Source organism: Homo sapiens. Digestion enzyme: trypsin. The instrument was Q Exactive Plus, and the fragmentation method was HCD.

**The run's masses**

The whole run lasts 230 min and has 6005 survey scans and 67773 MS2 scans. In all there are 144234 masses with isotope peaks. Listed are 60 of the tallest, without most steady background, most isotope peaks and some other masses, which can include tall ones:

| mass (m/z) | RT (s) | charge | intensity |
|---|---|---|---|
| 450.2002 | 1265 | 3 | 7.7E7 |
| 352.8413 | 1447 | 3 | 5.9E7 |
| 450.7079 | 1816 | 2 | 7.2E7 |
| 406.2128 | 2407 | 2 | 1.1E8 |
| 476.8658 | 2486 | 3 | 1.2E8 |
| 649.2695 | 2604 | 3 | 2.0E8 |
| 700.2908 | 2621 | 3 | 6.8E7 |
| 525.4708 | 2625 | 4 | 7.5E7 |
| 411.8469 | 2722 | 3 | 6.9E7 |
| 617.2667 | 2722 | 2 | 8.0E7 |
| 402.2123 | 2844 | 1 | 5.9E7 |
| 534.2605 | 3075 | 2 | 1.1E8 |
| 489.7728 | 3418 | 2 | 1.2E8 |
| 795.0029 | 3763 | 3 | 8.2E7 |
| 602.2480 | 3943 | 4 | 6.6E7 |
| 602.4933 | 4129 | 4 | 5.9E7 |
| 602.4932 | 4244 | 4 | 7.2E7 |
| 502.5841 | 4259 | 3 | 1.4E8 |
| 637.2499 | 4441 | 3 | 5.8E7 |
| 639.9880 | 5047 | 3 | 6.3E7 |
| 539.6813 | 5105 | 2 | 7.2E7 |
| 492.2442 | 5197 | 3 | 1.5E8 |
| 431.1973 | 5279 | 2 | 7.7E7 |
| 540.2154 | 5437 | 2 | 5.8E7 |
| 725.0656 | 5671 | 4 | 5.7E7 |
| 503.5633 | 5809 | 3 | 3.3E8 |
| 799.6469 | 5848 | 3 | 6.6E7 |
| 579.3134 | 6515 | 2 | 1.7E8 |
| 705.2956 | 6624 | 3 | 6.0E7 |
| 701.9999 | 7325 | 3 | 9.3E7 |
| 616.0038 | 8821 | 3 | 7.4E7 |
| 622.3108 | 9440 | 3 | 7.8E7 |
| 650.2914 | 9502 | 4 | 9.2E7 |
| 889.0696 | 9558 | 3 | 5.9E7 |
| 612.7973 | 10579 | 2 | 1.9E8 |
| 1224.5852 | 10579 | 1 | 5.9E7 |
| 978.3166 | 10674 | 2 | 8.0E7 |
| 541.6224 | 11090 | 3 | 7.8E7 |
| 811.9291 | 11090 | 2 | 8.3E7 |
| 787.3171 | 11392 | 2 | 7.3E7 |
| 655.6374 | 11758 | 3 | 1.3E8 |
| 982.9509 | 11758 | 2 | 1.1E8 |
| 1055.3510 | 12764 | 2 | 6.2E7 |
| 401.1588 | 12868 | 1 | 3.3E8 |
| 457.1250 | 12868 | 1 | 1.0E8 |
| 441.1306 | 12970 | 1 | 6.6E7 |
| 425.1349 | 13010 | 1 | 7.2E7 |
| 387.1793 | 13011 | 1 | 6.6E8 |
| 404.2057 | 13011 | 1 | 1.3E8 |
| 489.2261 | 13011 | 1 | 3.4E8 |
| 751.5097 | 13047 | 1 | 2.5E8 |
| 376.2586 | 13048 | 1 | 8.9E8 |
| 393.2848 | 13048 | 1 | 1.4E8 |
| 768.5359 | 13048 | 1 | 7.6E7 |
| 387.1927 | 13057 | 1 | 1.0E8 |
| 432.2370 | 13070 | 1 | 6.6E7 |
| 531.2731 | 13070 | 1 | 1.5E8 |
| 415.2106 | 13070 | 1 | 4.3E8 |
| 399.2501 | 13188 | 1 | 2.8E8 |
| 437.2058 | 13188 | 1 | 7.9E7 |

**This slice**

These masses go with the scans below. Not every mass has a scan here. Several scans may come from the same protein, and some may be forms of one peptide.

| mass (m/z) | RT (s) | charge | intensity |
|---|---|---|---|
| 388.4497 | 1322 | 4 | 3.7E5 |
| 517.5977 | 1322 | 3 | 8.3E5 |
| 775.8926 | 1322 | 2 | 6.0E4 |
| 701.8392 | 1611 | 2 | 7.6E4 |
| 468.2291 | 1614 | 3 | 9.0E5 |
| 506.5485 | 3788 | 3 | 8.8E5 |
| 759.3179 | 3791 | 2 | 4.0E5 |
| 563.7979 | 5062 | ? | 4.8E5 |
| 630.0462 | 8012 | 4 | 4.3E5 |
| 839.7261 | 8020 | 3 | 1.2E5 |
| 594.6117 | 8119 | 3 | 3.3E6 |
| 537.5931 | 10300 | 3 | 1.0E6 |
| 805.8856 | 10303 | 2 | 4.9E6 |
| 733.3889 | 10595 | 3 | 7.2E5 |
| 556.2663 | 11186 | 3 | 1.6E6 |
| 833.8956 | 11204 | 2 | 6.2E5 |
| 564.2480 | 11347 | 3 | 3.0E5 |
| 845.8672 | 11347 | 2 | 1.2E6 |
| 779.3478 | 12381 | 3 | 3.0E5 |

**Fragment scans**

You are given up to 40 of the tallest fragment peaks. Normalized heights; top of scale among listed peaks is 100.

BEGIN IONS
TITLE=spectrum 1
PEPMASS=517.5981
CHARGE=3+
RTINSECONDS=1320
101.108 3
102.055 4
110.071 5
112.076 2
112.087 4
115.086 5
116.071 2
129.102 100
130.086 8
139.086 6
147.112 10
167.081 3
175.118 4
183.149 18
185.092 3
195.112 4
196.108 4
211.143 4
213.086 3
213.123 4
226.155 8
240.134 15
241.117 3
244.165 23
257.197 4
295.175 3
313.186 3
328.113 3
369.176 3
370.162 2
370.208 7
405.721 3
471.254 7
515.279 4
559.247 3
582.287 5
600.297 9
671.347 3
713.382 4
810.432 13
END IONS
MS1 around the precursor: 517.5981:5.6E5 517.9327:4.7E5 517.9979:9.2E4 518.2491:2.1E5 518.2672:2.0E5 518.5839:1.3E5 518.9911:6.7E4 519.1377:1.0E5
Match: KEEKKPIETGS[Phospho]PK
Assignment confidence: 95%
Alternative assignments: n/a
Fragment matches:
| m/z | ion |
|---|---|
| 101.108 | a1 |
| 102.055 | imm E |
| 129.102 | y1-H2O |
| 130.086 | y1-NH3 |
| 147.112 | y1 |
| 185.092 | b3-H2O++ |
| 226.155 | y2-H2O |
| 240.134 | b2-H2O |
| 241.117 | b2-NH3 |
| 244.165 | y2 |
| 313.186 | y3-H3PO4 |
| 369.176 | b3-H2O |
| 370.162 | b3-NH3 |
| 370.208 | y4-H3PO4 |
| 405.721 | y8-H3PO4++ |
| 471.254 | y5-H3PO4 |
| 515.279 | b4 |
| 600.297 | y6-H3PO4 |
| 713.382 | y7-H3PO4 |
| 810.432 | y8-H3PO4 |

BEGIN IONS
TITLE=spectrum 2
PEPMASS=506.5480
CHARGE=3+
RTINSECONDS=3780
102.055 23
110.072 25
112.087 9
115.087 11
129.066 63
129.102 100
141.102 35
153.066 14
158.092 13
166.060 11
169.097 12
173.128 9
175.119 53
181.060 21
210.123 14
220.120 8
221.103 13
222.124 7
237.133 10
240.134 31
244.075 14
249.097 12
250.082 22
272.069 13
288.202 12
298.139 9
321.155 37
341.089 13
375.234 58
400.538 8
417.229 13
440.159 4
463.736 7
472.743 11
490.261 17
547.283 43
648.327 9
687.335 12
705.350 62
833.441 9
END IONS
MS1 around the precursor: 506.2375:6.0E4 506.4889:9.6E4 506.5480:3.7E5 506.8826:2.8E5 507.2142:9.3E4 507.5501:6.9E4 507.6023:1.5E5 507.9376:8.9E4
Match: EC[Carbamidomethyl]S[Phospho]VEKGTGDSLR
Assignment confidence: 99%
Alternative assignments: n/a
Fragment matches:
| m/z | ion |
|---|---|
| 102.055 | a1 |
| 112.087 | imm R-NH3 |
| 158.092 | y1-NH3 |
| 175.119 | y1 |
| 272.069 | b2-H2O |
| 288.202 | y2 |
| 375.234 | y3 |
| 417.229 | y8++ |
| 472.743 | y9-H2O++ |
| 490.261 | y4 |
| 547.283 | y5 |
| 648.327 | y6 |
| 687.335 | y7-H2O |
| 705.350 | y7 |
| 833.441 | y8 |

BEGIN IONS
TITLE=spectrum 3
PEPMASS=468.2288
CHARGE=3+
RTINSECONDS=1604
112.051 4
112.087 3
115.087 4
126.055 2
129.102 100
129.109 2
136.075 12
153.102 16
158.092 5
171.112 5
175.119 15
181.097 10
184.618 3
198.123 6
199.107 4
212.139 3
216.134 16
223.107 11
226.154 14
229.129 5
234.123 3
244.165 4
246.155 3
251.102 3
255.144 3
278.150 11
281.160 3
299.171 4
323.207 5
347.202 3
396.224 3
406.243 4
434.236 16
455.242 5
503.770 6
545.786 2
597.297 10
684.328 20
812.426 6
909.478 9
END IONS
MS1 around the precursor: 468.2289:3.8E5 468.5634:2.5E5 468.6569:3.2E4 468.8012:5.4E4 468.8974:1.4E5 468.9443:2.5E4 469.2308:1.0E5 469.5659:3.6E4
Match: SKT[Phospho]PPKSYSTAR
Assignment confidence: 85%
Alternative assignments: S[Phospho]KTPPKSYSTAR, 10%
Fragment matches for the leading candidate:
| m/z | ion |
|---|---|
| 112.087 | imm R-NH3 |
| 136.075 | imm Y |
| 158.092 | y1-NH3 |
| 175.119 | y1 |
| 198.123 | b2-H2O |
| 199.107 | b2-NH3 |
| 216.134 | b2 |
| 223.107 | internal-SY-CO |
| 226.154 | internal-PK |
| 229.129 | y2-NH3 |
| 246.155 | y2 |
| 251.102 | internal-SY |
| 299.171 | b3-H3PO4 |
| 323.207 | internal-PPK |
| 347.202 | y3 |
| 396.224 | b4-H3PO4 |
| 434.236 | y4 |
| 455.242 | y8++ |
| 503.770 | y9++ |
| 597.297 | y5 |
| 684.328 | y6 |
| 812.426 | y7 |
| 909.478 | y8 |

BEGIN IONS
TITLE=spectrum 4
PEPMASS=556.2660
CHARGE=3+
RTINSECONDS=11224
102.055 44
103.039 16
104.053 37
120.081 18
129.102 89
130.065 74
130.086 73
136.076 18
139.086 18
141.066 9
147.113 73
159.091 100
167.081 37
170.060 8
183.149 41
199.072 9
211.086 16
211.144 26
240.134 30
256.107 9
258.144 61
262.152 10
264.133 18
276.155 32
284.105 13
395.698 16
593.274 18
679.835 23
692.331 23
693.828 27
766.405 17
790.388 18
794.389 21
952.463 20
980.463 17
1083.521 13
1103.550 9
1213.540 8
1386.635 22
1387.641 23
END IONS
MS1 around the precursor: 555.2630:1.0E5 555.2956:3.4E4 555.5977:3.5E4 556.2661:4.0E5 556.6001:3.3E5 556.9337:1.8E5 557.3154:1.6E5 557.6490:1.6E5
Match: IPS[Phospho]WSGRPIWMEK
Assignment confidence: 90%
Alternative assignments: IPSWS[Phospho]GRPIWMEK, 5%
Fragment matches for the leading candidate:
| m/z | ion |
|---|---|
| 102.055 | imm E |
| 104.053 | imm M |
| 129.102 | y1-H2O |
| 130.086 | y1-NH3 |
| 147.113 | y1 |
| 159.091 | imm W |
| 183.149 | a2 |
| 211.144 | b2 |
| 258.144 | y2-H2O |
| 276.155 | y2 |
| 593.274 | y4 |
| 679.835 | y11-H3PO4++ |
| 766.405 | b7-H3PO4 |

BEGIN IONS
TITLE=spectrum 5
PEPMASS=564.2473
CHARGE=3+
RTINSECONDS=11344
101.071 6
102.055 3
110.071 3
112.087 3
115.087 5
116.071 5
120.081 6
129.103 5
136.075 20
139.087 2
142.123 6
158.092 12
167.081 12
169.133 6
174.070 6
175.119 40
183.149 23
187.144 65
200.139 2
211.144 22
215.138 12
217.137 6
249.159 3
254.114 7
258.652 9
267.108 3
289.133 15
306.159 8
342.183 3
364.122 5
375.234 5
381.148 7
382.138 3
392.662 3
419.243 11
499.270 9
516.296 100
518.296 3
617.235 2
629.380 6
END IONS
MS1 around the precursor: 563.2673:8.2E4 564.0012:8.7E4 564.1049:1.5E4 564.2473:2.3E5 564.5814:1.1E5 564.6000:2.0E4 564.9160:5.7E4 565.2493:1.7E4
Match: TIS[Phospho]PSTS[Phospho]NNIPLMR
Assignment confidence: 45%
Alternative assignments: TIS[Phospho]PS[Phospho]TSNNIPLMR, 30%; TIS[Phospho]PST[Phospho]SNNIPLMR, 20%
Fragment matches for the leading candidate:
| m/z | ion |
|---|---|
| 112.087 | imm R-NH3 |
| 158.092 | y1-NH3 |
| 175.119 | y1 |
| 183.149 | internal-IP-CO |
| 187.144 | a2 |
| 211.144 | internal-IP |
| 215.138 | b2 |
| 258.652 | y4++ |
| 289.133 | y2-NH3 |
| 306.159 | y2 |
| 342.183 | internal-PLM |
| 364.122 | b3-H2O |
| 382.138 | b3 |
| 419.243 | y3 |
| 499.270 | y4-NH3 |
| 516.296 | y4 |
| 629.380 | y5 |

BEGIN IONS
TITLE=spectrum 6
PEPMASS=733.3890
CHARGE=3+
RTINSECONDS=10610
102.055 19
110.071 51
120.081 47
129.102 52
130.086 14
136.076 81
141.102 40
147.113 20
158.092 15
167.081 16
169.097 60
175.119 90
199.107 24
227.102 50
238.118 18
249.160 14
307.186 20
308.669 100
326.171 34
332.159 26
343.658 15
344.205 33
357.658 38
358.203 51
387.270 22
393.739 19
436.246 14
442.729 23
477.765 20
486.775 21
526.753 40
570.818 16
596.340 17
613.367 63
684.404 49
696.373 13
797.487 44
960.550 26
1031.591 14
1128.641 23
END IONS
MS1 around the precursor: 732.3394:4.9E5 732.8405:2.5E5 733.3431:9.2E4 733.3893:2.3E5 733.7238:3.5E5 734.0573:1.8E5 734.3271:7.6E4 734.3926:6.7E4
Match: SFRRS[Phospho]VVGTPAYLAPEVLR
Assignment confidence: 60%
Alternative assignments: S[Phospho]FRRSVVGTPAYLAPEVLR, 40%
Fragment matches for the leading candidate:
| m/z | ion |
|---|---|
| 102.055 | imm E |
| 120.081 | imm F |
| 136.076 | imm Y |
| 141.102 | internal-PA-CO |
| 158.092 | y1-NH3 |
| 169.097 | internal-PA |
| 175.119 | y1 |
| 199.107 | internal-TP |
| 227.102 | internal-PE |
| 307.186 | y5++ |
| 308.669 | b5-H3PO4++ |
| 326.171 | internal-PEV |
| 332.159 | internal-PAY |
| 357.658 | b5++ |
| 358.203 | b6-H3PO4++ |
| 387.270 | y3 |
| 436.246 | b8-H3PO4++ |
| 486.775 | b9-H3PO4++ |
| 526.753 | b9-H2O++ |
| 570.818 | b11-H3PO4++ |
| 596.340 | y5-NH3 |
| 613.367 | y5 |
| 684.404 | y6 |
| 797.487 | y7 |
| 960.550 | y8 |
| 1031.591 | y9 |
| 1128.641 | y10 |

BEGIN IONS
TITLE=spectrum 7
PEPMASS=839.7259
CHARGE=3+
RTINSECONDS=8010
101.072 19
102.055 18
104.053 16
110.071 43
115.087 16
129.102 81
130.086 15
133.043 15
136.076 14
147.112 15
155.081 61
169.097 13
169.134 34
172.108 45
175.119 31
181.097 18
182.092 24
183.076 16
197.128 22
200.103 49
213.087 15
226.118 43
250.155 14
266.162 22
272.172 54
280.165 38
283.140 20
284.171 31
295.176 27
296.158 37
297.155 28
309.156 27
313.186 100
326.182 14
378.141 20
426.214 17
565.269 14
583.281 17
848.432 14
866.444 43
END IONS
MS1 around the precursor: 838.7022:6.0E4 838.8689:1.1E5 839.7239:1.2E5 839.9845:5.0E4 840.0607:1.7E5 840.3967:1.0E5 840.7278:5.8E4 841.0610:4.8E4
Match: QALMPVTPQASVC[Carbamidomethyl]TS[Phospho]PGQGKDHK
Assignment confidence: 50%
Alternative assignments: n/a
Fragment matches:
| m/z | ion |
|---|---|
| 101.072 | a1 |
| 104.053 | imm M |
| 110.071 | imm H |
| 129.102 | y1-H2O |
| 130.086 | y1-NH3 |
| 133.043 | imm C(cam) |
| 147.112 | y1 |
| 155.081 | internal-PG |
| 169.134 | internal-PV-CO |
| 172.108 | a2 |
| 182.092 | b2-H2O |
| 183.076 | b2-NH3 |
| 197.128 | internal-PV |
| 200.103 | b2 |
| 226.118 | internal-PQ |
| 266.162 | y2-H2O |
| 283.140 | internal-PGQ |
| 284.171 | y2 |
| 295.176 | b3-H2O |
| 296.158 | b3-NH3 |
| 297.155 | internal-PQA |
| 313.186 | b3 |
| 426.214 | b4-H2O |
| 583.281 | internal-PGQGKD |
| 848.432 | y8-H2O |
| 866.444 | y8 |

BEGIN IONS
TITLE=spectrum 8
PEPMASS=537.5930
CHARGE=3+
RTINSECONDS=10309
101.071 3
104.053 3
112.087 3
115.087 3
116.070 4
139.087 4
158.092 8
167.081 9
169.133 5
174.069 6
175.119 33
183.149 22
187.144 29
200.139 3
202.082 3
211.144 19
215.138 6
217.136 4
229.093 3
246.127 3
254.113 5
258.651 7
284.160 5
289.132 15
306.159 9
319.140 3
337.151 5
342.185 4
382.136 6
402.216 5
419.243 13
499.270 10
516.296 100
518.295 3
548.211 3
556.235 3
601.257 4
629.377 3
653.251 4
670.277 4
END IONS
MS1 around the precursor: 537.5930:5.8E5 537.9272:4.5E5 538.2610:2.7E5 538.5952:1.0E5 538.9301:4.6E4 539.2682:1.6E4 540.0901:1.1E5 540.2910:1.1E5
Match: TIS[Phospho]PSTSNNIPLMR
Assignment confidence: 95%
Alternative assignments: n/a
Fragment matches:
| m/z | ion |
|---|---|
| 104.053 | imm M |
| 112.087 | imm R-NH3 |
| 158.092 | y1-NH3 |
| 175.119 | y1 |
| 183.149 | internal-IP-CO |
| 187.144 | a2 |
| 202.082 | internal-SN |
| 211.144 | internal-IP |
| 215.138 | b2 |
| 229.093 | internal-NN |
| 258.651 | y4++ |
| 284.160 | b3-H3PO4 |
| 289.132 | y2-NH3 |
| 306.159 | y2 |
| 342.185 | internal-PLM |
| 382.136 | b3 |
| 402.216 | y3-NH3 |
| 419.243 | y3 |
| 499.270 | y4-NH3 |
| 516.296 | y4 |
| 548.211 | b5-H2O |
| 601.257 | internal-PSTSNN |
| 629.377 | y5 |

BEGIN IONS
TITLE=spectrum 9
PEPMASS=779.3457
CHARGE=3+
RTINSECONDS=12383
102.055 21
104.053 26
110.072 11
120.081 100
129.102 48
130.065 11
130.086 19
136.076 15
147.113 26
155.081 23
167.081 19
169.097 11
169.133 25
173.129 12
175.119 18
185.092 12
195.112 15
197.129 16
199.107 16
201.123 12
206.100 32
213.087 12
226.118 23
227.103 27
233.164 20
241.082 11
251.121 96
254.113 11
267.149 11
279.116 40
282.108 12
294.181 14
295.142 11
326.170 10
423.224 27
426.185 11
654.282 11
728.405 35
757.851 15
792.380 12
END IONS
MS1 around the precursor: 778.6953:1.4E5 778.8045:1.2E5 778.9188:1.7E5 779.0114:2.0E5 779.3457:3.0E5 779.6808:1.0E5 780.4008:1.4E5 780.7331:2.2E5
Match: MFFLDPS[Phospho]DLDVERDEEAVK with an M+1 precursor
Assignment confidence: 60%
Alternative assignments: n/a
Fragment matches:
| m/z | ion |
|---|---|
| 102.055 | imm E |
| 104.053 | imm M |
| 120.081 | imm F |
| 129.102 | y1-H2O |
| 130.086 | y1-NH3 |
| 147.113 | y1 |
| 251.121 | a2 |
| 279.116 | b2 |
| 326.170 | internal-LDP |
| 426.185 | b3 |
| 792.380 | y14-H3PO4++ |

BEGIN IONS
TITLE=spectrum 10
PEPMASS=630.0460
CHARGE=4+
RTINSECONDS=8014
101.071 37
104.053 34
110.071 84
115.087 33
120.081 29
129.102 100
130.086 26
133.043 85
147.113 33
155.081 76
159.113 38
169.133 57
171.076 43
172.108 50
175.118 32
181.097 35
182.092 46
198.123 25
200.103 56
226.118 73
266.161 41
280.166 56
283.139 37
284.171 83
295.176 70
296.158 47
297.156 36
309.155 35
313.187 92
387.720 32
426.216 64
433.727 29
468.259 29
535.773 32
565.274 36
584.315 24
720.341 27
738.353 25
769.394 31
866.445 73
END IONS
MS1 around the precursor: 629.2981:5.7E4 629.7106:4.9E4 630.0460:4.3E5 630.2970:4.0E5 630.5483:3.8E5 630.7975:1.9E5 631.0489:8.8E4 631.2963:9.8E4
Match: QALMPVT[Phospho]PQASVC[Carbamidomethyl]TSPGQGKDHK
Assignment confidence: 40%
Alternative assignments: QALMPVTPQAS[Phospho]VC[Carbamidomethyl]TSPGQGKDHK, 25%; QALMPVTPQASVC[Carbamidomethyl]TS[Phospho]PGQGKDHK, 20%
Fragment matches for the leading candidate:
| m/z | ion |
|---|---|
| 101.071 | a1 |
| 104.053 | imm M |
| 110.071 | imm H |
| 129.102 | y1-H2O |
| 130.086 | y1-NH3 |
| 133.043 | imm C(cam) |
| 147.113 | y1 |
| 155.081 | internal-PG |
| 172.108 | a2 |
| 182.092 | b2-H2O |
| 198.123 | internal-PQ-CO |
| 200.103 | b2 |
| 226.118 | internal-PQ |
| 266.161 | y2-H2O |
| 283.139 | internal-PGQ |
| 284.171 | y2 |
| 295.176 | b3-H2O |
| 296.158 | b3-NH3 |
| 297.156 | internal-PQA |
| 313.187 | b3 |
| 426.216 | b4-H2O |
| 433.727 | y8++ |
| 468.259 | internal-PGQGK |
| 584.315 | y5 |
| 769.394 | y7 |
| 866.445 | y8 |

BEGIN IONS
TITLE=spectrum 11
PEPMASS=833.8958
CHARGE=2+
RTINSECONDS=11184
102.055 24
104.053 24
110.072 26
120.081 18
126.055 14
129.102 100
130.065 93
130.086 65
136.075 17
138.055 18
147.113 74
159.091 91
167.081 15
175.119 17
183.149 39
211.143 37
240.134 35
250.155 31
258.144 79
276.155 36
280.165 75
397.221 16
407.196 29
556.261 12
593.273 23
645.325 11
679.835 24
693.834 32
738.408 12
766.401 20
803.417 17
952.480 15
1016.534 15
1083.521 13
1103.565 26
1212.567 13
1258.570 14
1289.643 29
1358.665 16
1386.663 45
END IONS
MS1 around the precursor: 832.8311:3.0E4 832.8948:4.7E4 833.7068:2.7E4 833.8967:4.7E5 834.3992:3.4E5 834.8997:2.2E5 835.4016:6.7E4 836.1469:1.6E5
Same neutral mass as scan 4, in a different charge state. Recurring here: scan 4's b2, y1, y2 and y4.
Match: IPS[Phospho]WSGRPIWMEK
Assignment confidence: 99%
Alternative assignments: n/a
Fragment matches:
| m/z | ion |
|---|---|
| 102.055 | imm E |
| 104.053 | imm M |
| 129.102 | y1-H2O |
| 130.086 | y1-NH3 |
| 147.113 | y1 |
| 159.091 | imm W |
| 183.149 | a2 |
| 211.143 | b2 |
| 258.144 | y2-H2O |
| 276.155 | y2 |
| 280.165 | b3-H3PO4 |
| 397.221 | internal-PIW |
| 407.196 | y3 |
| 593.273 | y4 |
| 645.325 | y10++ |
| 679.835 | y11-H3PO4++ |
| 766.401 | b7-H3PO4 |
| 803.417 | y6 |
| 1016.534 | y8 |
| 1103.565 | y9 |
| 1289.643 | y10 |
| 1358.665 | y11-H3PO4 |

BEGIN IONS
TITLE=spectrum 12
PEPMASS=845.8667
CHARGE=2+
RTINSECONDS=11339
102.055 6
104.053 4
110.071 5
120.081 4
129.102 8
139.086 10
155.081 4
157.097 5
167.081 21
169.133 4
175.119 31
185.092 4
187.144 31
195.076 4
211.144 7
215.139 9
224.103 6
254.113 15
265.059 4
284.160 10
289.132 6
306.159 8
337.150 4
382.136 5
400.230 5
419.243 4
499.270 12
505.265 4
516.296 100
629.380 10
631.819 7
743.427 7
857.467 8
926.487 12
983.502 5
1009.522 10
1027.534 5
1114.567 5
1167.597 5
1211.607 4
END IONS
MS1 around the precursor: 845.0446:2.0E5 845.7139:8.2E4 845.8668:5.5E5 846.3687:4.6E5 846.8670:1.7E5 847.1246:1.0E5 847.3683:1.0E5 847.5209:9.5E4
Compared with scan 8, this peptide measures about 79.96 Da heavier. The peaks in common include that scan's b2, b3, y1, y2, y3, y4 and y5.
Match: TIS[Phospho]PSTS[Phospho]NNIPLMR
Assignment confidence: 90%
Alternative assignments: TIS[Phospho]PST[Phospho]SNNIPLMR, 5%
Fragment matches for the leading candidate:
| m/z | ion |
|---|---|
| 104.053 | imm M |
| 157.097 | internal-PS-CO |
| 167.081 | internal-PS-H2O |
| 175.119 | y1 |
| 185.092 | internal-PS |
| 187.144 | a2 |
| 211.144 | internal-IP |
| 215.139 | b2 |
| 265.059 | internal-S[Phospho]P |
| 284.160 | b3-H3PO4 |
| 289.132 | y2-NH3 |
| 306.159 | y2 |
| 382.136 | b3 |
| 419.243 | y3 |
| 499.270 | y4-NH3 |
| 516.296 | y4 |
| 629.380 | y5 |
| 743.427 | y6 |
| 857.467 | y7 |
| 926.487 | y8-H3PO4 |
| 1027.534 | y9-H3PO4 |
| 1114.567 | y10-H3PO4 |

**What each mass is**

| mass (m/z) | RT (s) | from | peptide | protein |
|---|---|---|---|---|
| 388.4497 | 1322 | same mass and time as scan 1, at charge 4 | KEEKKPIETGS[Phospho]PK | SRSF11 |
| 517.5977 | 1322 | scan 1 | KEEKKPIETGS[Phospho]PK | SRSF11 |
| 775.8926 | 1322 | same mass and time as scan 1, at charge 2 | KEEKKPIETGS[Phospho]PK | SRSF11 |
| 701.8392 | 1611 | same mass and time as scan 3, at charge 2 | SKT[Phospho]PPKSYSTAR (site uncertain) | SRSF11 |
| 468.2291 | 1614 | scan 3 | SKT[Phospho]PPKSYSTAR (site uncertain) | SRSF11 |
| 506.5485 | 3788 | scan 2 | EC[Carbamidomethyl]S[Phospho]VEKGTGDSLR | SRSF11 |
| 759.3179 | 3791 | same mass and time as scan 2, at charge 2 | EC[Carbamidomethyl]S[Phospho]VEKGTGDSLR | SRSF11 |
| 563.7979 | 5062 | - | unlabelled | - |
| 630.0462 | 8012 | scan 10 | QALMPVT[Phospho]PQASVC[Carbamidomethyl]TSPGQGKDHK (site uncertain) | PRKD3 |
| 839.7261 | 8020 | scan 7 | QALMPVTPQASVC[Carbamidomethyl]TS[Phospho]PGQGKDHK (uncertain) | PRKD3, if the peptide is right |
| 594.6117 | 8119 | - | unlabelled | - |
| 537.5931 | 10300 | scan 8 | TIS[Phospho]PSTSNNIPLMR | PRKD3 (or a close relative) |
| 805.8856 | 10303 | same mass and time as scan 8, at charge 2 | TIS[Phospho]PSTSNNIPLMR | PRKD3 (or a close relative) |
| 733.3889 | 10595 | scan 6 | SFRRS[Phospho]VVGTPAYLAPEVLR (site uncertain) | PRKD3 (or a close relative) |
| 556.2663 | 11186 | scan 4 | IPS[Phospho]WSGRPIWMEK (site uncertain) | PRKD3 |
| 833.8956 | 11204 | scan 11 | IPS[Phospho]WSGRPIWMEK | PRKD3 |
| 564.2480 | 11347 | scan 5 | TIS[Phospho]PSTS[Phospho]NNIPLMR (site uncertain) | PRKD3 (or a close relative) |
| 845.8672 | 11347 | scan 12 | TIS[Phospho]PSTS[Phospho]NNIPLMR (site uncertain) | PRKD3 (or a close relative) |
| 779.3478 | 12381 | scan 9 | MFFLDPS[Phospho]DLDVERDEEAVK with an M+1 precursor (uncertain) | PRKD3, if the peptide is right |

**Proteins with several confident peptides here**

- Scans 1, 2 and 3: 3 peptides of Serine/arginine-rich splicing factor 11 (SRSF11, Q05519). These scans cover residues 323-334, 439-451 and 454-466 of its 484 residues.
- Scans 4, 5, 6, 8, 10, 11 and 12: 4 peptides of Serine/threonine-protein kinase D3 (PRKD3, O94806). These scans cover residues 250-262, 389-402, 529-551 and 731-749 of its 890 residues. 2 of the peptides could also come from a close relative. Scans 7 and 9 may belong here too.